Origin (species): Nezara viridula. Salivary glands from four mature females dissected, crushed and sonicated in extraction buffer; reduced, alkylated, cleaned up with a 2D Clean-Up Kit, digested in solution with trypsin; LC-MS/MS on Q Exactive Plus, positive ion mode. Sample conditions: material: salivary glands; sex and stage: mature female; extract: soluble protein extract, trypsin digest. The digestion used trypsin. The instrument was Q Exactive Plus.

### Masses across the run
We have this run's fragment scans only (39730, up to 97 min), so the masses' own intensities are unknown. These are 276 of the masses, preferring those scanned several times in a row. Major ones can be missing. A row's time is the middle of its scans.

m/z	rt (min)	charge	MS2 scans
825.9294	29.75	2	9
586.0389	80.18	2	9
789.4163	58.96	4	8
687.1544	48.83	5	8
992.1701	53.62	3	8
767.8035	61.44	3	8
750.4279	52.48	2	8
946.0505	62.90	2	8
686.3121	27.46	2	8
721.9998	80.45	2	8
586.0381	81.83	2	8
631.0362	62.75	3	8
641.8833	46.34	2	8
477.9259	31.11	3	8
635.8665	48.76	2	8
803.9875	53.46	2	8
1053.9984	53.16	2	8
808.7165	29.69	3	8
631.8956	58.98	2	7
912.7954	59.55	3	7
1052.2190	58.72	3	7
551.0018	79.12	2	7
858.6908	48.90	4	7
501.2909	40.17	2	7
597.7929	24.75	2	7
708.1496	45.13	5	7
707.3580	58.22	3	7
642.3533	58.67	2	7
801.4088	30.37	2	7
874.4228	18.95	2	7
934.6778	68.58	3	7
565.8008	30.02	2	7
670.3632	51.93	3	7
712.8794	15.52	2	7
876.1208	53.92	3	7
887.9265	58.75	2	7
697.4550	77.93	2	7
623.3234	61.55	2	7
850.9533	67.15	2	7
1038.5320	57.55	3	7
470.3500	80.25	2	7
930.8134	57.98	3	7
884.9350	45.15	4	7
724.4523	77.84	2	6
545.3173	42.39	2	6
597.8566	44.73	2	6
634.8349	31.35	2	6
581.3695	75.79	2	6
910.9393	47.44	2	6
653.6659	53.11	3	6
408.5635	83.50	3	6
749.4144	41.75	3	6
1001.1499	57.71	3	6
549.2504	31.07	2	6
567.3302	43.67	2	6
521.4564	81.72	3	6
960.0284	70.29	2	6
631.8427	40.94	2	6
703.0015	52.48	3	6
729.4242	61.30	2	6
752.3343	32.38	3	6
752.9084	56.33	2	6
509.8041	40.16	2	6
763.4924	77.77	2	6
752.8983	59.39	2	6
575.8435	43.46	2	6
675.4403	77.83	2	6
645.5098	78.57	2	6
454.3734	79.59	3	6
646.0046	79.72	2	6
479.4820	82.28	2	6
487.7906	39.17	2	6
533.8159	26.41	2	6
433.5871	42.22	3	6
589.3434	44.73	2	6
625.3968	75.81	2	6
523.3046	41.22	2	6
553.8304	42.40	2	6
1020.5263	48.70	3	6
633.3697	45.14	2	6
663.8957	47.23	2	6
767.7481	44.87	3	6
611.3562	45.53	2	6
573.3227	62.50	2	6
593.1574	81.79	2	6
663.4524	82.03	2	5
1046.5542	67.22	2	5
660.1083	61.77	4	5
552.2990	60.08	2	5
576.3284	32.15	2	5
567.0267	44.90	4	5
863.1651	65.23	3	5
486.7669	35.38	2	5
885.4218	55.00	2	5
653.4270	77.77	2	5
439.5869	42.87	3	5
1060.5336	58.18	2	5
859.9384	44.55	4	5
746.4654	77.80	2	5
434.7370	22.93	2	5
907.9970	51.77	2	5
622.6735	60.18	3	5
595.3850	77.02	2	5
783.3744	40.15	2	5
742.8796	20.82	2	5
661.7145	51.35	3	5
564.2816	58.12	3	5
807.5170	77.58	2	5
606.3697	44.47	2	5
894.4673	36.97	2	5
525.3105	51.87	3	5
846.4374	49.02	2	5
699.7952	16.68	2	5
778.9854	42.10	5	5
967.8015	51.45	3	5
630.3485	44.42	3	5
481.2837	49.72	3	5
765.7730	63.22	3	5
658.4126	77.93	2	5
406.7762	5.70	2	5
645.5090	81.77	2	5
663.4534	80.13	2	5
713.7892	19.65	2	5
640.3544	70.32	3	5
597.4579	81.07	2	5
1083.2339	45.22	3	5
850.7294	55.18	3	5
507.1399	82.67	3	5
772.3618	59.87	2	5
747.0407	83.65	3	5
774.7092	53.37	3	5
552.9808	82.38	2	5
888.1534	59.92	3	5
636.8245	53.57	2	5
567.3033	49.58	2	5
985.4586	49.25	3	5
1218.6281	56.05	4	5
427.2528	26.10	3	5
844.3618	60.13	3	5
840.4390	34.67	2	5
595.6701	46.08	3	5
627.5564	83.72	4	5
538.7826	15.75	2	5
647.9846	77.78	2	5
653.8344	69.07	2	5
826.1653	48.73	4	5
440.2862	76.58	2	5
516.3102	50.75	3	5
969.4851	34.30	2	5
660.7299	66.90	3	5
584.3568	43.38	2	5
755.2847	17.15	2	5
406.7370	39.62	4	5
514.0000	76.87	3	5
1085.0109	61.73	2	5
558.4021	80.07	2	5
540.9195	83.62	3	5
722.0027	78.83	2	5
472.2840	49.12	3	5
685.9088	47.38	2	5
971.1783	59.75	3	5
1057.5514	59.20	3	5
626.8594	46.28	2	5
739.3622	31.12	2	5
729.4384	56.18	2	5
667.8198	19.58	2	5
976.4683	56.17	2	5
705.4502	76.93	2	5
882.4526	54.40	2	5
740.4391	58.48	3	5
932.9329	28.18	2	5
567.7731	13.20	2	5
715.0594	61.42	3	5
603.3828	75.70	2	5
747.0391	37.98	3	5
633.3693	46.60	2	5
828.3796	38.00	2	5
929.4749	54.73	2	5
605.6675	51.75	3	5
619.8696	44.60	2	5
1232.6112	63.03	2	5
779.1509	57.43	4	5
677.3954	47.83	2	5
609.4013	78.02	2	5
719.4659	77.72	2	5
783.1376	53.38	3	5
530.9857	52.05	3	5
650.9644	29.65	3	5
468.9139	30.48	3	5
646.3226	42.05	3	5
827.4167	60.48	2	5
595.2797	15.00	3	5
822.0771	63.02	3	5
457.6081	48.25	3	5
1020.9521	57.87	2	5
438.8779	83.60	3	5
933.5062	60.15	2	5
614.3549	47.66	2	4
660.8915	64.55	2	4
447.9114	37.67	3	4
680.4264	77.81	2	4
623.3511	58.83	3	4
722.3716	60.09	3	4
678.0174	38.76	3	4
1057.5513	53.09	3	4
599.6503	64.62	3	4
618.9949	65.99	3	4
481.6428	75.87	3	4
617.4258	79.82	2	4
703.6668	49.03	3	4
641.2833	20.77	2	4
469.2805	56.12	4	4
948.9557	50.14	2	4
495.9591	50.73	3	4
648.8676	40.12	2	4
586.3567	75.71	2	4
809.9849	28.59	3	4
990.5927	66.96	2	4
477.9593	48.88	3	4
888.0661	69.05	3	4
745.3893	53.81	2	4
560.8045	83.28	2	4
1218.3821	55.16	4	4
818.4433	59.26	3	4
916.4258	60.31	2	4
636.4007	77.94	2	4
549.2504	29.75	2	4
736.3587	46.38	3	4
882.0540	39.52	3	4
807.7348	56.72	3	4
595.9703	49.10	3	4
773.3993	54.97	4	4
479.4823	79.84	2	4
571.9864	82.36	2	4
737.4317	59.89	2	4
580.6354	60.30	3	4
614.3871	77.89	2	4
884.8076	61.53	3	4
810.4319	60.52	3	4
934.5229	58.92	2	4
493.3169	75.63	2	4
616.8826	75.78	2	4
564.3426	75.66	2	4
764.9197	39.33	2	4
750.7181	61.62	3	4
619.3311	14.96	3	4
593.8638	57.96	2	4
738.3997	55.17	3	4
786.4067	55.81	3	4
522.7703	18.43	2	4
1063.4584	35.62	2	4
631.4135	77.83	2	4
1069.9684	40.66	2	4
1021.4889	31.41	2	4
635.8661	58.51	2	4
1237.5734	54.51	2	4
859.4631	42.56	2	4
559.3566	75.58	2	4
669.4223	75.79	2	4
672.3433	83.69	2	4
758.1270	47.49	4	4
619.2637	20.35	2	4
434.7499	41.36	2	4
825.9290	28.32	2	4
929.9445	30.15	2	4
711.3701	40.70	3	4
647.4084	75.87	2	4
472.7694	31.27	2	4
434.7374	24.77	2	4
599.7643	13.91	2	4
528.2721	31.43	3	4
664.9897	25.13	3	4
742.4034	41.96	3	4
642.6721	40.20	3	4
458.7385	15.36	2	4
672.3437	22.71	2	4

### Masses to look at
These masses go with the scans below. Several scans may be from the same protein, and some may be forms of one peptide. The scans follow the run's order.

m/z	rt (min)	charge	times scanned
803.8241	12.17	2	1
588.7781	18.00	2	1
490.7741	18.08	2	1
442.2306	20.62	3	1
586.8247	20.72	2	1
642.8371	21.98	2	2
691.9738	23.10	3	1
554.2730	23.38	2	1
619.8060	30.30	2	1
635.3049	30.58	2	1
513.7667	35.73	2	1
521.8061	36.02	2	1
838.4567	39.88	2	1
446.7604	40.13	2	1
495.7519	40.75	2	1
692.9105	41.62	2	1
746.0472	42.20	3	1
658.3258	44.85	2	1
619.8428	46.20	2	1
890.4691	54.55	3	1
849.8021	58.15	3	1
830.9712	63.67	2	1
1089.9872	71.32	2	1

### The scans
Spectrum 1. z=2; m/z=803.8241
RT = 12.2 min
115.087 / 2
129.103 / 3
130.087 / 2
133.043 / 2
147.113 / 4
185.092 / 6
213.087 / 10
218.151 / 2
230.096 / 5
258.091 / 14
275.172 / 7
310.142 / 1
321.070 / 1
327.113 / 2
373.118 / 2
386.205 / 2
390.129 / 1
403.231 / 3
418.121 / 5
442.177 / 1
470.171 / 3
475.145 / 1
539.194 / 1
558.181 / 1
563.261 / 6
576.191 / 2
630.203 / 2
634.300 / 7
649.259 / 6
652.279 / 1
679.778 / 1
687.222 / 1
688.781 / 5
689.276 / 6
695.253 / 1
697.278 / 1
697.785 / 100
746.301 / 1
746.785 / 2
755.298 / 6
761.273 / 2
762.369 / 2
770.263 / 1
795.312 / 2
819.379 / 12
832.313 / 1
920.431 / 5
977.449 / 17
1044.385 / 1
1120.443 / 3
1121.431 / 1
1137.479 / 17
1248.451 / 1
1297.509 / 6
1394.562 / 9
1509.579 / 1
Candidate peptides:
- DPC(+57.02)PGTC(+57.02)GINAEC(+57.02)R (prob. 80%)
- DPC(+57.02)PGC(+57.02)TGINAEC(+57.02)R (prob. 10%)
The peaks leave doubt about the order of one residue pair.
What each peak is for the first candidate: {"y12 2+": 697.79, "y10": 1137.48, "internal PC(+57.02)": 258.09, "y7": 819.38, "b2": 213.09, "y12": 1394.56, "y12-NH3 2+": 689.28, "a2": 185.09, "internal PC(+57.02)-CO": 230.10, "y12-H2O 2+": 688.78, "y10-NH3": 1120.44, "b4": 470.17, "parent-NH3 2+": 795.31, "b3": 373.12, "immonium C(cam)": 133.04, "b7-H2O": 770.26, "a4": 442.18}

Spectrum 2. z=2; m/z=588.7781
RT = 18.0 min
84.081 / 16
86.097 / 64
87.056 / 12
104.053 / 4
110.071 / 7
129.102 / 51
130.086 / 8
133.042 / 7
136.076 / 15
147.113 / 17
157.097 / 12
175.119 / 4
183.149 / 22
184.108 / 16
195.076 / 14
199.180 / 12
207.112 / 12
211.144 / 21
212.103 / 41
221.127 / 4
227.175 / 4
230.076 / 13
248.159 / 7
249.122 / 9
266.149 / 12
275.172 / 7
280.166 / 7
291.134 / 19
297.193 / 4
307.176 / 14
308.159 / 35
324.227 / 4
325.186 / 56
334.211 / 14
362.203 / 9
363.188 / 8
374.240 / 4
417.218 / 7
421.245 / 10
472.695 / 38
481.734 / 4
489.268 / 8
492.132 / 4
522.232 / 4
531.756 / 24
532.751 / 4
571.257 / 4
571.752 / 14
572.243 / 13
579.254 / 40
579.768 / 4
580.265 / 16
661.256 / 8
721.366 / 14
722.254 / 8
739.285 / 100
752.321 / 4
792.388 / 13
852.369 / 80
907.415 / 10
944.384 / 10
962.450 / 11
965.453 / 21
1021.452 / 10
Candidate peptides:
- NPLIC(+57.02)GC(+57.02)NTK (prob. 99%)
What each peak is: {"y6": 739.29, "y7": 852.37, "immonium L/I": 86.10, "b3": 325.19, "y1-H2O": 129.10, "b2": 212.10, "y5": 579.25, "b3-NH3": 308.16, "y9 2+": 531.76, "internal PL-CO": 183.15, "y8": 965.45, "internal PL": 211.14, "y1": 147.11, "immonium K-NH3": 84.08, "a2": 184.11, "parent-NH3 2+": 580.27, "b2-NH3": 195.08, "b3-H2O": 307.18, "a1": 87.06, "internal LI-CO": 199.18, "b4-NH3": 421.25, "y3": 362.20, "y6-NH3": 722.25, "y1-NH3": 130.09, "immonium C(cam)": 133.04, "y2": 248.16, "y4": 522.23, "a3": 297.19, "internal LI": 227.18, "parent-H2O 2+": 579.77, "internal C(+57.02)GC(+57.02)N": 492.13, "internal PLI": 324.23}

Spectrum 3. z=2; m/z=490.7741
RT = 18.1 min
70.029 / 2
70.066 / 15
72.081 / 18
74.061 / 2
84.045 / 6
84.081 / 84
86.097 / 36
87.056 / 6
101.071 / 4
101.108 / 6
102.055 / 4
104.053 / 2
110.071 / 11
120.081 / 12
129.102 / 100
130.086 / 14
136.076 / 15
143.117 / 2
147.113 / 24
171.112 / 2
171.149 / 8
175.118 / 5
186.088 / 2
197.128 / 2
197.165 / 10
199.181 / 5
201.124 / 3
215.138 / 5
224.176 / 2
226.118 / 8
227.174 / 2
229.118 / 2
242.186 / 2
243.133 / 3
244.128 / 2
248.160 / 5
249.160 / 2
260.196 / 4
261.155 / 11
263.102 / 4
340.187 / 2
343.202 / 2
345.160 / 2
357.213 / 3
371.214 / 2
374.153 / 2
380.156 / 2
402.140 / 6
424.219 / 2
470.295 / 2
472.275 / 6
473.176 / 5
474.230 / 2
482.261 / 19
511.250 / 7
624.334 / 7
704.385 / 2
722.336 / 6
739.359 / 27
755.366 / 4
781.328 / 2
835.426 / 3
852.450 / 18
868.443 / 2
Candidate peptides:
- KIDLSYNK (prob. 99%)
What each peak is: {"y1-H2O": 129.10, "immonium K-NH3": 84.08, "immonium L/I": 86.10, "y6": 739.36, "y1": 147.11, "parent-NH3 2+": 482.26, "y7": 852.45, "immonium Y": 136.08, "y1-NH3": 130.09, "y2": 261.16, "y5": 624.33, "y4": 511.25, "y6-NH3": 722.34, "immonium N": 87.06, "a1": 101.11, "b3": 357.21, "y2-NH3": 244.13, "y3": 424.22, "b2-H2O": 224.18, "b4": 470.30, "b2": 242.19, "b3-NH3": 340.19}

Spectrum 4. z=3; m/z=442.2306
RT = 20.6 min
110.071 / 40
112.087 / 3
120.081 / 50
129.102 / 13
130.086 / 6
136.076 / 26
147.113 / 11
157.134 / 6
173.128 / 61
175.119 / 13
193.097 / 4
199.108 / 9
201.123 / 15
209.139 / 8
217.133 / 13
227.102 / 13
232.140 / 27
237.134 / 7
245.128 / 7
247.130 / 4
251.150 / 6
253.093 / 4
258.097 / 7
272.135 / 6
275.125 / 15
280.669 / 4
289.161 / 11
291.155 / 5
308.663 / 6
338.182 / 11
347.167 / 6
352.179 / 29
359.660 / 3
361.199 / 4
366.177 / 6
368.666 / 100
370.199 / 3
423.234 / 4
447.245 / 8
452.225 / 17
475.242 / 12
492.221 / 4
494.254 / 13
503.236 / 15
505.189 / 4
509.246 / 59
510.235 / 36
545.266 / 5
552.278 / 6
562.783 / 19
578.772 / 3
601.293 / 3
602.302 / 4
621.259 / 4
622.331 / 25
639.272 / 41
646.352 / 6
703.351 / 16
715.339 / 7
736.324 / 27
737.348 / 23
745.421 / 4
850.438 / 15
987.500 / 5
Candidate peptides:
- SLHHLDLGYNR (prob. 99%)
What each peak is: {"a2": 173.13, "y4": 509.25, "immonium H": 110.07, "b6 2+": 352.18, "immonium Y": 136.08, "y5": 622.33, "y9 2+": 562.78, "y3": 452.23, "b6": 703.35, "internal HHLD": 503.24, "y7": 850.44, "b2": 201.12, "internal HH": 275.13, "y1": 175.12, "y8 2+": 494.25, "b4": 475.24, "y2": 289.16, "b3": 338.18, "a4": 447.25, "internal HLD": 366.18, "y2-NH3": 272.14, "internal LH": 251.15, "y8": 987.50, "y4-NH3": 492.22, "internal HH-CO": 247.13, "immonium R-NH3": 112.09}

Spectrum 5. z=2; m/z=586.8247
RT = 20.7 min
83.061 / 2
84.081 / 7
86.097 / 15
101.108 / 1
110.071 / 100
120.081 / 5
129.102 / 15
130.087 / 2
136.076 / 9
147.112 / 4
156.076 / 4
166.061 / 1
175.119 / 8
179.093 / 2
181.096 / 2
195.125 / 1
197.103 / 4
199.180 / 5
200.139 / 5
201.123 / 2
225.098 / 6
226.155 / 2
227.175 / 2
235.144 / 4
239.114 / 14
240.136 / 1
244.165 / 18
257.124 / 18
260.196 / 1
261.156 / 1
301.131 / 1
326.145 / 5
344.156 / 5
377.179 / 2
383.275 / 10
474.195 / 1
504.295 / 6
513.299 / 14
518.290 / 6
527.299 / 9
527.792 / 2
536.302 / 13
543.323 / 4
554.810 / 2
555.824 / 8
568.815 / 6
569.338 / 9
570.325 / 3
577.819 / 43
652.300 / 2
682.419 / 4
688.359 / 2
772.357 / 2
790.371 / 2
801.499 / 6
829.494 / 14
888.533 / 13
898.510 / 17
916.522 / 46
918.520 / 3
Candidate peptides:
- ILRPTTFSHT (prob. 99%)
What each peak is: {"immonium H": 110.07, "b8": 916.52, "parent-H2O 2+": 577.82, "y2": 257.12, "b8-H2O": 898.51, "immonium L/I": 86.10, "b7": 829.49, "y2-H2O": 239.11, "a8": 888.53, "b3": 383.28, "b9 2+": 527.30, "a7": 801.50, "b9-H2O 2+": 518.29, "internal SH": 225.10, "immonium F": 120.08, "y3-H2O": 326.15, "a2": 199.18, "y3": 344.16, "b6": 682.42, "internal SH-CO": 197.10, "y7-H2O": 772.36, "y7": 790.37, "b2": 227.18}

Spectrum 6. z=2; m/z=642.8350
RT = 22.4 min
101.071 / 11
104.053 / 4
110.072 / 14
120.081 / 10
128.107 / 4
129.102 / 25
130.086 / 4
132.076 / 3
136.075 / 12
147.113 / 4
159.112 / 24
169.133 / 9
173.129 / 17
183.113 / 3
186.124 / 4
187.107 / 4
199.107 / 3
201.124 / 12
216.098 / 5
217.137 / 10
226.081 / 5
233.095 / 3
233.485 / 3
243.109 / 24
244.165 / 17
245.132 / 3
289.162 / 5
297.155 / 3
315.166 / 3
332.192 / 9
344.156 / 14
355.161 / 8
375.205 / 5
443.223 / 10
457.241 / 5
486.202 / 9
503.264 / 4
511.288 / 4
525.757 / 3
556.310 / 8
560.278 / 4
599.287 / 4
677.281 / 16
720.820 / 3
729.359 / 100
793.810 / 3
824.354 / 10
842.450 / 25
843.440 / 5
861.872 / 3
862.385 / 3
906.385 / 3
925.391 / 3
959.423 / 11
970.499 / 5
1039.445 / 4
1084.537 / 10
Candidate peptides:
- VTNQLPEQMPK (prob. 99%)
What each peak is: {"y6": 729.36, "y1-H2O": 129.10, "y7": 842.45, "internal NQ": 243.11, "a2": 173.13, "y2": 244.17, "internal TNQ": 344.16, "b2": 201.12, "immonium Q": 101.07, "b4": 443.22, "y9": 1084.54, "internal PEQM": 486.20, "b5": 556.31, "internal PEQ": 355.16, "y3": 375.21, "internal TNQL": 457.24, "internal TN": 216.10, "y8": 970.50, "y1-NH3": 130.09, "y4": 503.26, "y1": 147.11, "immonium M": 104.05, "b3": 315.17, "b3-H2O": 297.16, "b2-H2O": 183.11}

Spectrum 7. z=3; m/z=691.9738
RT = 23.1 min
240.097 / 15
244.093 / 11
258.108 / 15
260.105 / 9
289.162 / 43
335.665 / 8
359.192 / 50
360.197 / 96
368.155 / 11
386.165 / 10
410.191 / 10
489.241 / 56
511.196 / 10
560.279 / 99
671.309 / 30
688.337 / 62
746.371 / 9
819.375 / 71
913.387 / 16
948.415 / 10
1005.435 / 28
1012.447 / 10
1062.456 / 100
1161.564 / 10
Candidate peptides: no reliable match

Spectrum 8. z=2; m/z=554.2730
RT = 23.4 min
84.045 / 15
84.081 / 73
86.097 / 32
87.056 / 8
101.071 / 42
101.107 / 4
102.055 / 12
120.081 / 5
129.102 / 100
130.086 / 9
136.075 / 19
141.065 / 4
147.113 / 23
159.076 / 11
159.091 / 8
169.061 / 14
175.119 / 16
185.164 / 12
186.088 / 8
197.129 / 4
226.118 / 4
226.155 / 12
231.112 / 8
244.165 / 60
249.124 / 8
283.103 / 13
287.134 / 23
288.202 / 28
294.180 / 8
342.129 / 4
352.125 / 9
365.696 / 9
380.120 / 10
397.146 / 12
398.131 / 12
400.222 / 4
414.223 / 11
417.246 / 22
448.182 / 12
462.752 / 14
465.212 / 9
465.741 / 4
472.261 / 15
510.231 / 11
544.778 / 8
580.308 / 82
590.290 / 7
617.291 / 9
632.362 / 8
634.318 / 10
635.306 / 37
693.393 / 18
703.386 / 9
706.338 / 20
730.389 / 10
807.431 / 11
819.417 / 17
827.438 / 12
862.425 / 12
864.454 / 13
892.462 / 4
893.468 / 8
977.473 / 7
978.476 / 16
Candidate peptides:
- EGNNIYEIR (prob. 95%)
What each peak is: {"y4": 580.31, "immonium L/I": 86.10, "y2": 288.20, "y3": 417.25, "immonium Y": 136.08, "y5": 693.39, "y1": 175.12, "immonium E-H2O": 84.05, "b2-H2O": 169.06, "b3-H2O": 283.10, "b4-H2O": 397.15, "b4-NH3": 398.13, "a1": 102.06, "a2": 159.08, "b5-H2O": 510.23, "y6": 807.43, "immonium N": 87.06, "y3-NH3": 400.22}

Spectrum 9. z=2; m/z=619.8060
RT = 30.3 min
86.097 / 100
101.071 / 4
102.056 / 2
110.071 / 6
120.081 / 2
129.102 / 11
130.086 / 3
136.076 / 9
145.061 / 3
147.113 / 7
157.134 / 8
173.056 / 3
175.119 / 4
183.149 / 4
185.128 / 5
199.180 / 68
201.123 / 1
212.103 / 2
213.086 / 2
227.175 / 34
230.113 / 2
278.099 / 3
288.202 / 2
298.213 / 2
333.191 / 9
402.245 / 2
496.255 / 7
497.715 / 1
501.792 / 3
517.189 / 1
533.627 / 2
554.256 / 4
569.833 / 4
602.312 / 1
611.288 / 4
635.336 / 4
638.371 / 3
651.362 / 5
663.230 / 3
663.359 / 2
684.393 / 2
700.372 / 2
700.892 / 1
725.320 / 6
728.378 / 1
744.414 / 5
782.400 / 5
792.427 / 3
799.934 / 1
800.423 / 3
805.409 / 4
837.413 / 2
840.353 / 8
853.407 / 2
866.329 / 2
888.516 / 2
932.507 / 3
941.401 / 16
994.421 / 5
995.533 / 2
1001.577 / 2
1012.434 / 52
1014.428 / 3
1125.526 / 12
Candidate peptides:
- ILATDNDYWK (prob. 99%)
What each peak is: {"immonium L/I": 86.10, "a2": 199.18, "y8": 1012.43, "b2": 227.18, "y7": 941.40, "y9": 1125.53, "y1-H2O": 129.10, "immonium Y": 136.08, "y2": 333.19, "y6": 840.35, "internal LA-CO": 157.13, "y1": 147.11, "y3": 496.26, "y5": 725.32, "y8-H2O": 994.42, "internal LA": 185.13, "y9-H2O 2+": 554.26, "y4": 611.29, "y1-NH3": 130.09, "b3": 298.21, "y8-H2O 2+": 497.72}

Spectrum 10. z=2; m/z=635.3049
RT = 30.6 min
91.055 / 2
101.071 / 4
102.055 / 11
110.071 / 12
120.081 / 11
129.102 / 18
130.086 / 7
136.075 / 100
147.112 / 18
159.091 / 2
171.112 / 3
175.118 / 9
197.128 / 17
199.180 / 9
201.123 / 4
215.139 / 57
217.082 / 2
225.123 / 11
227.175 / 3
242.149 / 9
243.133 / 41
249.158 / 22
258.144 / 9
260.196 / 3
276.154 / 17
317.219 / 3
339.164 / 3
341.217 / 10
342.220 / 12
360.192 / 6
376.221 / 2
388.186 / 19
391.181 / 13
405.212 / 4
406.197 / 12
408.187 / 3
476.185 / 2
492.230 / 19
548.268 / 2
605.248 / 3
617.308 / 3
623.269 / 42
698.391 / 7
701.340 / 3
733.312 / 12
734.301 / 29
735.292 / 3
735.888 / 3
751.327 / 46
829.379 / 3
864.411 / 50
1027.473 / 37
Candidate peptides:
- ELYLQMTDEK (prob. 99%)
What each peak is: {"immonium Y": 136.08, "a2": 215.14, "y7": 864.41, "y6": 751.33, "y5": 623.27, "b2": 243.13, "y8": 1027.47, "y6-NH3": 734.30, "y4": 492.23, "b3-H2O": 388.19, "y1-H2O": 129.10, "y1": 147.11, "y2": 276.15, "y3": 391.18, "b3": 406.20, "y6-H2O": 733.31, "b2-H2O": 225.12, "a1": 102.06, "internal LQ": 242.15, "y2-H2O": 258.14, "y1-NH3": 130.09, "internal YLQ": 405.21, "immonium Q": 101.07, "internal TD": 217.08}

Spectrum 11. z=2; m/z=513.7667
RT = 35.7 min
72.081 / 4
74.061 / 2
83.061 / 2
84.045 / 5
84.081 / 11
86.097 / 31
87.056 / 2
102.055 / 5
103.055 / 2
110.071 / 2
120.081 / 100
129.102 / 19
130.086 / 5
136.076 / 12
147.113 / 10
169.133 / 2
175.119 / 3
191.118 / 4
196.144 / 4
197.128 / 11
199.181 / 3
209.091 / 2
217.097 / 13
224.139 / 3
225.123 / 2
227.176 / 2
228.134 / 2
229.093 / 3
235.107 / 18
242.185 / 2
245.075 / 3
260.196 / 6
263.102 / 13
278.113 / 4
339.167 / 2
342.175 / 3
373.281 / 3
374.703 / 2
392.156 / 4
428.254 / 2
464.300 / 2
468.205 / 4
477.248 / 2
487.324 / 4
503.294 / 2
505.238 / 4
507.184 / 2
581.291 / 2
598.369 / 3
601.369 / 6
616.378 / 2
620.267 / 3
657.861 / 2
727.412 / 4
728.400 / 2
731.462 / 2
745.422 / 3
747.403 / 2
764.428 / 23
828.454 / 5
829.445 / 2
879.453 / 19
Candidate peptides:
- FDYNNLLK (prob. 99%)
What each peak is: {"immonium F": 120.08, "immonium L/I": 86.10, "y6": 764.43, "y7": 879.45, "y1-H2O": 129.10, "a2": 235.11, "b2": 263.10, "immonium Y": 136.08, "immonium K-NH3": 84.08, "y1": 147.11, "y5": 601.37, "y2": 260.20, "y1-NH3": 130.09, "internal YN": 278.11, "y4": 487.32, "internal YNN": 392.16, "internal YNNL": 505.24, "internal NN": 229.09, "internal NNL": 342.18, "internal LL-CO": 199.18, "y3": 373.28, "internal NL": 228.13, "y6-NH3": 747.40, "y2-H2O": 242.19, "immonium N": 87.06, "internal DYNN": 507.18, "internal LL": 227.18}

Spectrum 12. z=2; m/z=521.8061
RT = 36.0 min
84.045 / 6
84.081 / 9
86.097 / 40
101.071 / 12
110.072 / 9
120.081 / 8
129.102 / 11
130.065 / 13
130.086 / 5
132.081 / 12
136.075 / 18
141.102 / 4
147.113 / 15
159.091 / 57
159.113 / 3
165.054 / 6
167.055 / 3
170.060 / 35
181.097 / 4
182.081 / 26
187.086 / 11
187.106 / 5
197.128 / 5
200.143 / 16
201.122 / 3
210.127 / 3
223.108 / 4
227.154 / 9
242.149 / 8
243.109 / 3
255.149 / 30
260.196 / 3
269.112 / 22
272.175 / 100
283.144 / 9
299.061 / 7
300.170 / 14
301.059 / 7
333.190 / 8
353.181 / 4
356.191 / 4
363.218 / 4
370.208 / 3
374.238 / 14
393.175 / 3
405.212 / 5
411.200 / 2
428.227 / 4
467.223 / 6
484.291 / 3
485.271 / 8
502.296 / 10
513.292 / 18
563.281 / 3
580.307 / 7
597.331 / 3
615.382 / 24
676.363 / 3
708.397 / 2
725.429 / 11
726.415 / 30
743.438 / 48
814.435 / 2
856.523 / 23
Candidate peptides:
- WIQLQNLK (prob. 99%)
What each peak is: {"a2": 272.18, "immonium W": 159.09, "y6": 743.44, "immonium L/I": 86.10, "y6-NH3": 726.42, "y5": 615.38, "y7": 856.52, "parent-NH3 2+": 513.29, "y1": 147.11, "y3": 374.24, "b2": 300.17, "immonium Q": 101.07, "y1-H2O": 129.10, "y4": 502.30, "immonium K-NH3": 84.08, "internal IQ": 242.15, "y4-NH3": 485.27, "immonium Q-NH3": 84.05, "y1-NH3": 130.09, "b3": 428.23, "internal LQN": 356.19, "y2": 260.20, "internal QN": 243.11, "internal QLQ": 370.21, "b3-NH3": 411.20}

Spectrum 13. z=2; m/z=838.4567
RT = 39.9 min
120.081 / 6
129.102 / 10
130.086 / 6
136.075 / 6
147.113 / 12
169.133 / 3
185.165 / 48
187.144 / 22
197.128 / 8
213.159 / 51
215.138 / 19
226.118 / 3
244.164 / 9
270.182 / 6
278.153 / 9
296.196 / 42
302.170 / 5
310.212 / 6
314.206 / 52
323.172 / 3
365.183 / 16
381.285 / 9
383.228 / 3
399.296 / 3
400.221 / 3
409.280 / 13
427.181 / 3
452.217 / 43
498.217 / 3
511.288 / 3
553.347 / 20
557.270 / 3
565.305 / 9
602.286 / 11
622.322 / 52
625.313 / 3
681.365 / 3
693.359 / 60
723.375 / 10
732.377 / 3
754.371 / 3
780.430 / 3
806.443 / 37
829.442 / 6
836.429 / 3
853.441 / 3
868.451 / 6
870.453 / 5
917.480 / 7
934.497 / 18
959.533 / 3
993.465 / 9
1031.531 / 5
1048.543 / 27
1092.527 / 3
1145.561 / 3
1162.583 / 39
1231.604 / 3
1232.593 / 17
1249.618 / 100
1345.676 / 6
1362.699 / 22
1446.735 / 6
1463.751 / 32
Candidate peptides:
- VLTLSNNQLAGLSSMK (prob. 99%)
What each peak is: {"y12": 1249.62, "y7": 693.36, "y6": 622.32, "b3": 314.21, "b2": 213.16, "a2": 185.17, "y4": 452.22, "b3-H2O": 296.20, "y11": 1162.58, "y8": 806.44, "y14": 1463.75, "y10": 1048.54, "y13": 1362.70, "internal LT-CO": 187.14, "internal LT": 215.14, "y9": 934.50, "y12-NH3": 1232.59, "y3": 365.18, "b4-H2O": 409.28, "y1": 147.11, "y1-H2O": 129.10, "y14-H2O 2+": 723.38, "y2": 278.15, "y5": 565.31, "internal LT-H2O": 197.13, "y9-NH3": 917.48, "y13-NH3": 1345.68, "y14-NH3": 1446.74, "parent-H2O 2+": 829.44, "y1-NH3": 130.09, "internal TLS": 302.17, "y12 2+": 625.31, "y14 2+": 732.38, "y12-H2O": 1231.60, "b8-NH3": 853.44, "y11-NH3": 1145.56}

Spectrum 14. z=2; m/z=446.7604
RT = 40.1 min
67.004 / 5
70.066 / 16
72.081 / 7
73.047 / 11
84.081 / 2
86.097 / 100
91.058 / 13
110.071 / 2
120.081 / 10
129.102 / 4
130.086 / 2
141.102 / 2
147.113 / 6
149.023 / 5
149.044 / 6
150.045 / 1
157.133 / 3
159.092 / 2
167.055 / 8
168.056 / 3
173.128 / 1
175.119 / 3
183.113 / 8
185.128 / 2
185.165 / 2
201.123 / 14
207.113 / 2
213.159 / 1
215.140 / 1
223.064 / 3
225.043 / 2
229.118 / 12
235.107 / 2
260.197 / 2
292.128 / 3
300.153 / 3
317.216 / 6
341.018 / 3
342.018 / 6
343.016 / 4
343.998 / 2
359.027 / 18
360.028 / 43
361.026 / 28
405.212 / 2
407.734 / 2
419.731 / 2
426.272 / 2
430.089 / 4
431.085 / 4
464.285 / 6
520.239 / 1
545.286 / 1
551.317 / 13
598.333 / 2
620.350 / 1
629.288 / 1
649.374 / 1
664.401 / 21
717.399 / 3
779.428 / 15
Candidate peptides:
- LDISFGLK (prob. 99%)
What each peak is: {"immonium L/I": 86.10, "y6": 664.40, "y7": 779.43, "a2": 201.12, "y5": 551.32, "b2": 229.12, "immonium F": 120.08, "y4": 464.29, "y1": 147.11, "y3": 317.22, "y1-H2O": 129.10, "internal SFG": 292.13, "internal SF": 235.11, "immonium K-NH3": 84.08, "y1-NH3": 130.09, "y2": 260.20, "internal ISFG": 405.21, "internal SF-CO": 207.11}

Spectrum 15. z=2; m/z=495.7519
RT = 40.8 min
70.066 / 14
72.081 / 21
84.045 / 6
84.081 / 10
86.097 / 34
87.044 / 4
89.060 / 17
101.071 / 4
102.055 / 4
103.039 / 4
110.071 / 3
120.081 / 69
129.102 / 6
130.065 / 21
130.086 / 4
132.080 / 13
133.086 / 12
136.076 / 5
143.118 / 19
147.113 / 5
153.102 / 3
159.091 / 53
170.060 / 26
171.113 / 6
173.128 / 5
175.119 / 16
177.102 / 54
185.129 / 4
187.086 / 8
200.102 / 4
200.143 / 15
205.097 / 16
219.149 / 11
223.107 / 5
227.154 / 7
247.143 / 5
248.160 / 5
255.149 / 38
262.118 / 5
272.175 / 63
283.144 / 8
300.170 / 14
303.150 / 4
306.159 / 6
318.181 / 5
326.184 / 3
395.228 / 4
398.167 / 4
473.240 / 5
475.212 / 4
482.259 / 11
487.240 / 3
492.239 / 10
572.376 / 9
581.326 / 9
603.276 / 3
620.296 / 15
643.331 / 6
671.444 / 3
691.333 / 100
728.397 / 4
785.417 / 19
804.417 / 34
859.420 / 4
Candidate peptides:
- WLAQWMR (prob. 99%)
What each peak is: {"y5": 691.33, "a2": 272.18, "immonium W": 159.09, "y6": 804.42, "immonium L/I": 86.10, "y1": 175.12, "y4": 620.30, "b2": 300.17, "y3": 492.24, "y2": 306.16, "immonium Q-NH3": 84.05, "immonium Q": 101.07, "y3-NH3": 475.21, "y4-NH3": 603.28, "parent-NH3 2+": 487.24}

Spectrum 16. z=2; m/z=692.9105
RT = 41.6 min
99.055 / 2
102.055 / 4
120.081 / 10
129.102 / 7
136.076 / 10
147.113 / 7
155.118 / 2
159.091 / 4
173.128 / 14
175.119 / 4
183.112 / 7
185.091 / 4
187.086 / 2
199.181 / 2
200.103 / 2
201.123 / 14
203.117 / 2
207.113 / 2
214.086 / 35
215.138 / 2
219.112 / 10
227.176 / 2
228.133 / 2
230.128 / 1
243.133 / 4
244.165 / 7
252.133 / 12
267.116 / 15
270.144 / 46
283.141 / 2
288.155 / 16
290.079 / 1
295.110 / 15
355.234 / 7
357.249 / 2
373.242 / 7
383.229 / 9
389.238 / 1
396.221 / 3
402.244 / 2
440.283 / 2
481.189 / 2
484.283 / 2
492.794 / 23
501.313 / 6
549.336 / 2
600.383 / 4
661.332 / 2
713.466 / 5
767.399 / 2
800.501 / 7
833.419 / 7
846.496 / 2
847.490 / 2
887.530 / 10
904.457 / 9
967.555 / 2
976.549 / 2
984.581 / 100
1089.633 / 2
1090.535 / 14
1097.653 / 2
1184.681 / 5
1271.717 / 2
Candidate peptides:
- ISSLPSSLVVNIR (prob. 99%)
What each peak is: {"y9": 984.58, "b3-H2O": 270.14, "y9 2+": 492.79, "b3": 288.16, "b2": 201.12, "a2": 173.13, "y8": 887.53, "b4-H2O": 383.23, "y7": 800.50, "b2-H2O": 183.11, "y4": 501.31, "y6": 713.47, "y5": 600.38, "internal PS": 185.09, "y1": 175.12, "y4-NH3": 484.28, "y12": 1271.72, "internal NI": 228.13, "y3": 402.24, "y9-NH3": 967.56, "y10 2+": 549.34}

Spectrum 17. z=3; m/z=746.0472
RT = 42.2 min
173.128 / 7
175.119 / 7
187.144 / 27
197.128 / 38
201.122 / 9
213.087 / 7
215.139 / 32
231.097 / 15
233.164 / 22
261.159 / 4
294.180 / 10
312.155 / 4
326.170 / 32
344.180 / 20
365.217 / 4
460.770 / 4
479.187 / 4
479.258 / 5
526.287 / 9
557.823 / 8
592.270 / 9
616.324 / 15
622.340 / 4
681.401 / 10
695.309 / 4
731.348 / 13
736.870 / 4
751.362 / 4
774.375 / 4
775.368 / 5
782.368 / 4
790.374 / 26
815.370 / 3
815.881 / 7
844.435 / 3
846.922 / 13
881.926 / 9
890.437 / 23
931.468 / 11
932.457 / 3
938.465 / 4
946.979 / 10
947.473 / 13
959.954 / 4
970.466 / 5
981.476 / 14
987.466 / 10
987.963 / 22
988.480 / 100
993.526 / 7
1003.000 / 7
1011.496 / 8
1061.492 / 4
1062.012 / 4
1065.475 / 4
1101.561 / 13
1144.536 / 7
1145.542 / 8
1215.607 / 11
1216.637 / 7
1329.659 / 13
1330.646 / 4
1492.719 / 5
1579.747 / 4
Candidate peptides:
- LTELSLSYNNIGSIDHNAFK (prob. 99%)
What each peak is: {"y9": 988.48, "b2-H2O": 197.13, "b3-H2O": 326.17, "b2": 215.14, "a2": 187.14, "y14 2+": 790.37, "y16 2+": 890.44, "b3": 344.18, "y5": 616.32, "internal TE": 231.10, "y17 2+ isotope": 947.47, "y10": 1101.56, "y15 2+": 846.92, "y12": 1329.66, "y6": 731.35, "y8": 931.47, "y11": 1215.61, "y17 2+": 946.98, "y2": 294.18, "b5-H2O": 526.29, "internal LS": 201.12, "y16-NH3 2+": 881.93, "y18 2+": 1011.50, "internal LS-CO": 173.13, "internal TE-H2O": 213.09, "y18-NH3 2+": 1003.00, "y13": 1492.72, "y4": 479.26, "y9-H2O": 970.47, "y14": 1579.75, "y17-NH3 2+": 938.47, "y19 2+": 1062.01, "internal SYNN": 479.19, "y3": 365.22, "y7": 844.44}

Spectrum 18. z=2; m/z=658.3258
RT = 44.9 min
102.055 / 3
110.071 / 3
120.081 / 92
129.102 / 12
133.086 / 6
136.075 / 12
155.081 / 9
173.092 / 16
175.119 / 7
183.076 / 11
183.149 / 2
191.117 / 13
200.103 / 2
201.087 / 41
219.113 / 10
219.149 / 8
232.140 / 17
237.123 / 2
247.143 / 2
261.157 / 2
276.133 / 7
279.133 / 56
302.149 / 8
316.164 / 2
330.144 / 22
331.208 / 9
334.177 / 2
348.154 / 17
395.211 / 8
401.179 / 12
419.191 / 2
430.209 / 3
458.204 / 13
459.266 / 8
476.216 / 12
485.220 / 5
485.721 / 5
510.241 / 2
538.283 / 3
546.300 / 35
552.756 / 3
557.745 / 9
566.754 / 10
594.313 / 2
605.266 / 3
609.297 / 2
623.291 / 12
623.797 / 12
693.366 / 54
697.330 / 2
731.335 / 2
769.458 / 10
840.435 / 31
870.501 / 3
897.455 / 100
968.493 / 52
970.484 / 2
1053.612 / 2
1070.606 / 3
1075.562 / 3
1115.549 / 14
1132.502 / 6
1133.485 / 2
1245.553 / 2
Candidate peptides:
- EAFAGFFSQVGR (prob. 99%)
What each peak is: {"y8": 897.46, "immonium F": 120.08, "y6": 693.37, "y9": 968.49, "b2": 201.09, "y5": 546.30, "y7": 840.44, "b3-H2O": 330.14, "b3": 348.15, "y2": 232.14, "a2": 173.09, "internal AF-CO": 191.12, "b5-H2O": 458.20, "b5": 476.22, "b4-H2O": 401.18, "b2-H2O": 183.08, "internal AF": 219.11, "y3": 331.21, "y4": 459.27, "internal FAG": 276.13, "y1": 175.12, "b6-H2O": 605.27, "a1": 102.06, "b4": 419.19}

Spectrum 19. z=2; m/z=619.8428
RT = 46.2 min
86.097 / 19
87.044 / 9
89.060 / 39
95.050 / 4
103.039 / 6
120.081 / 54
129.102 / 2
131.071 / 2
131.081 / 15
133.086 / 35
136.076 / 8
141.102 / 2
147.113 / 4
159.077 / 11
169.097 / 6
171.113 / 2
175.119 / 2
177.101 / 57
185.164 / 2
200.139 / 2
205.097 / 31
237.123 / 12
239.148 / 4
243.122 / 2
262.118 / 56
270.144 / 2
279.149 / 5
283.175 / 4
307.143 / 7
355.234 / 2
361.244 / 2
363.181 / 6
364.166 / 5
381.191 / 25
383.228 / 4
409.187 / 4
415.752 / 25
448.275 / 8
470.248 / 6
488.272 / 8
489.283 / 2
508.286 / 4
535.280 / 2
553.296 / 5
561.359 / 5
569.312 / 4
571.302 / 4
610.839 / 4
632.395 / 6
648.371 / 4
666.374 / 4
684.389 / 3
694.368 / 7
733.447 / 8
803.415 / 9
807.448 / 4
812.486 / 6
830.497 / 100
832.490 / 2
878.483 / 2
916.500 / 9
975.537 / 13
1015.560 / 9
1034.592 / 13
Candidate peptides:
- GFGFPTALSTLK (prob. 99%)
What each peak is: {"y8": 830.50, "a2": 177.10, "b3": 262.12, "immonium F": 120.08, "b2": 205.10, "a4": 381.19, "y8 2+": 415.75, "immonium L/I": 86.10, "y10": 1034.59, "y7": 733.45, "y4": 448.28, "y8-H2O": 812.49, "y6": 632.40, "y5": 561.36, "internal PTAL": 383.23, "y1": 147.11, "b4": 409.19, "parent-H2O 2+": 610.84, "y9 2+": 489.28, "internal PTA": 270.14, "y3": 361.24, "y1-H2O": 129.10}

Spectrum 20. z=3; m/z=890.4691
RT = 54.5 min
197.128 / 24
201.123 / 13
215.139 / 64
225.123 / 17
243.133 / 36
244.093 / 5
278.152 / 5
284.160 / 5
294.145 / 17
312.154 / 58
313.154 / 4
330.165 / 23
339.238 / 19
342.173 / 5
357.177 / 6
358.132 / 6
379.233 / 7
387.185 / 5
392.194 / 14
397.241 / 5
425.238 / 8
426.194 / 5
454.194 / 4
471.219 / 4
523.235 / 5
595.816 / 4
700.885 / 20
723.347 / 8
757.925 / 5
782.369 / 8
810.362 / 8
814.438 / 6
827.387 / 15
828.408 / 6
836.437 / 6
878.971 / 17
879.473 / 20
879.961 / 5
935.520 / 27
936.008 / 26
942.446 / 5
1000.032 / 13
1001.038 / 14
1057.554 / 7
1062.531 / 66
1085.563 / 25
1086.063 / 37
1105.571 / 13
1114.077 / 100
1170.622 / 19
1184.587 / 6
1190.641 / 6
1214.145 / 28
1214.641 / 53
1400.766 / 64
Candidate peptides:
- ELSLGGNEIENLPLKPELSLMNMK (prob. 99%)
What each peak is: {"y20 2+": 1114.08, "y9": 1062.53, "y12": 1400.77, "a2": 215.14, "b3-H2O": 312.15, "y22 2+ isotope": 1214.64, "y19 2+ isotope": 1086.06, "b2": 243.13, "y22 2+": 1214.15, "y16 2+": 935.52, "y19 2+": 1085.56, "b3": 330.17, "y15 2+ isotope": 879.47, "y12 2+": 700.89, "internal PLK": 339.24, "y21 2+": 1170.62, "y15 2+": 878.97, "b2-H2O": 225.12, "y3": 392.19, "y17 2+": 1000.03, "internal LS": 201.12, "y20-NH3 2+": 1105.57, "b8-H2O": 782.37, "b4-H2O": 425.24, "y6": 723.35, "internal GGNE": 358.13, "y7": 836.44, "internal NEI": 357.18, "y10": 1190.64, "y14 2+": 814.44, "y2": 278.15, "internal NE": 244.09, "y4": 523.24, "y10 2+": 595.82}

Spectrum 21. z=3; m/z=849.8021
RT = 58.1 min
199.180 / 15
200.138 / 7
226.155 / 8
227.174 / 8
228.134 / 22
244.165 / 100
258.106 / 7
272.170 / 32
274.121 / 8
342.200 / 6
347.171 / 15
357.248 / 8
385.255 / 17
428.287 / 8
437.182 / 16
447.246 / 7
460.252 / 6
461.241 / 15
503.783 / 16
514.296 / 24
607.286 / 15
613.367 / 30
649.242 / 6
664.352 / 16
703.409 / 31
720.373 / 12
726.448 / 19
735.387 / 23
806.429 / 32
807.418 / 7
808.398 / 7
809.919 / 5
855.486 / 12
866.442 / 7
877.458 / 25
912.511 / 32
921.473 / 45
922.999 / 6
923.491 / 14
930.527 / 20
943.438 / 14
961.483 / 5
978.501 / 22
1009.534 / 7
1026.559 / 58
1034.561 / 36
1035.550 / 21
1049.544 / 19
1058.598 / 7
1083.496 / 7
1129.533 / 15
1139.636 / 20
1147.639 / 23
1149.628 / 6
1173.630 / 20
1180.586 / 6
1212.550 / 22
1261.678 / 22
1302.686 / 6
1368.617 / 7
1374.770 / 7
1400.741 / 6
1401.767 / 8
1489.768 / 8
Candidate peptides:
- ILDLSHNQILNIDQNIFQAIPK (prob. 99%)
What each peak is: {"y2": 244.17, "b8": 921.47, "b9": 1034.56, "y6": 703.41, "b10": 1147.64, "b11": 1261.68, "y10": 1173.63, "y8": 930.53, "internal FQA": 347.17, "b8 2+": 461.24, "a2": 199.18, "y3": 357.25, "b2": 227.17, "y2-H2O": 226.16, "y4": 428.29, "y9": 1058.60, "b12": 1374.77, "b15 2+": 866.44, "y12": 1400.74, "b3": 342.20, "b16 2+": 923.00, "internal IFQA": 460.25}
Looks chimeric with: LC(+57.02)YVALDFEQEMATAAASTSLEK/3 at m/z 850.07, with b2 274.12, b3 437.18, b5 607.29, y6 664.35, b6 720.37, y7 735.39, y9 877.46, y10 978.50, y11 1049.54, y12 1180.59, b11 1368.62

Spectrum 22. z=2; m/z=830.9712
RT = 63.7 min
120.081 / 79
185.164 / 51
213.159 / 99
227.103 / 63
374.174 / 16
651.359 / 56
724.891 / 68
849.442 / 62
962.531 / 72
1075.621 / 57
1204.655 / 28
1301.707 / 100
Candidate peptides:
- LVFPEILDLNNFVK (prob. 90%)
What each peak is: {"y11": 1301.71, "b2": 213.16, "immonium F": 120.08, "y8": 962.53, "y12 2+": 724.89, "internal PE": 227.10, "y7": 849.44, "y9": 1075.62, "y11 2+": 651.36, "a2": 185.16, "y10": 1204.66}

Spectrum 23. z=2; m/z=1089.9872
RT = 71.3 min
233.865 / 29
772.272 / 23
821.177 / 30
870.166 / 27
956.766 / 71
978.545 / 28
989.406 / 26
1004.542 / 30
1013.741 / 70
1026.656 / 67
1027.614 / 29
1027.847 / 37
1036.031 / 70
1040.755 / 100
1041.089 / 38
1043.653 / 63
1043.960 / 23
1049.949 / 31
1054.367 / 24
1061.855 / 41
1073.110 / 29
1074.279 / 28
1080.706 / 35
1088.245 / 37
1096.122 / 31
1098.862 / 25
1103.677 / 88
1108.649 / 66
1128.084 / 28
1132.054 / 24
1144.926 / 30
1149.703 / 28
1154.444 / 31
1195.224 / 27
Candidate peptides: no peptide assigned

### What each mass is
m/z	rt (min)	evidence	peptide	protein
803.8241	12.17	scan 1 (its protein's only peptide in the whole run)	DPC(+57.02)PGTC(+57.02)GINAEC(+57.02)R (uncertain)	EGF-like domain-containing protein (A0A9P0HMS7), if the peptide is right (rests on one peptide)
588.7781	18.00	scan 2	NPLIC(+57.02)GC(+57.02)NTK	Chaoptin (A0A9P0HLM2)
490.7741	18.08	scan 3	KIDLSYNK	Chaoptin (A0A9P0HLM2)
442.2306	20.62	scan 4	SLHHLDLGYNR	Chaoptin (A0A9P0HLM2)
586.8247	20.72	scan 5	ILRPTTFSHT	NIPSNAP domain-containing protein (A0A9P0E2V9)
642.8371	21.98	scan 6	VTNQLPEQMPK	Chaoptin (A0A9P0HLM2)
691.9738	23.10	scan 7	unknown	-
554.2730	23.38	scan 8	EGNNIYEIR	NIPSNAP domain-containing protein (A0A9P0E2V9)
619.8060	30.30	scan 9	ILATDNDYWK	NIPSNAP domain-containing protein (A0A9P0E2V9)
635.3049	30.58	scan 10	ELYLQMTDEK	Chaoptin (A0A9P0HLM2)
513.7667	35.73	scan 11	FDYNNLLK	Chaoptin (A0A9P0HLM2)
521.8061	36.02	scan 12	WIQLQNLK	Chaoptin (A0A9P0HLM2)
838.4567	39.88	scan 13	VLTLSNNQLAGLSSMK	Chaoptin (A0A9P0HLM2)
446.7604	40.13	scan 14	LDISFGLK	Chaoptin (A0A9P0HLM2)
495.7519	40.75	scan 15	WLAQWMR	Chaoptin (A0A9P0HLM2)
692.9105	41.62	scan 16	ISSLPSSLVVNIR	Chaoptin (A0A9P0HLM2)
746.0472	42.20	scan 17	LTELSLSYNNIGSIDHNAFK	Chaoptin (A0A9P0HLM2)
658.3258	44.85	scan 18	EAFAGFFSQVGR	NIPSNAP domain-containing protein (A0A9P0E2V9)
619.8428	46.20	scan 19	GFGFPTALSTLK	Chaoptin (A0A9P0HLM2)
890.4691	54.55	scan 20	ELSLGGNEIENLPLKPELSLMNMK	Chaoptin (A0A9P0HLM2)
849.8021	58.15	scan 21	ILDLSHNQILNIDQNIFQAIPK	Chaoptin (A0A9P0HLM2)
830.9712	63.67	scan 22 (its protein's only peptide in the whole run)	LVFPEILDLNNFVK	Ubiquitin carboxyl-terminal hydrolase 47 (A0A9P0DWI5) (rests on one peptide)
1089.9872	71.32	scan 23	unknown	-

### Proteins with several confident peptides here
- Scans 2, 3, 4, 6, 10, 11, 12, 13, 14, 15, 16, 17, 19, 20 and 21: 15 peptides of Chaoptin (NEZAVI_LOCUS12433, A0A9P0HLM2). These scans cover residues 166-189, 309-316, 360-367, 401-411, 451-470, 479-498, 802-814, 819-840, 936-959, 1034-1054 and 1149-1165 of its 1255 residues.
- Scans 5, 8, 9 and 18: 4 peptides of NIPSNAP domain-containing protein (NEZAVI_LOCUS3615, A0A9P0E2V9). These scans cover residues 138-147, 177-185, 213-224 and 271-280 of its 281 residues.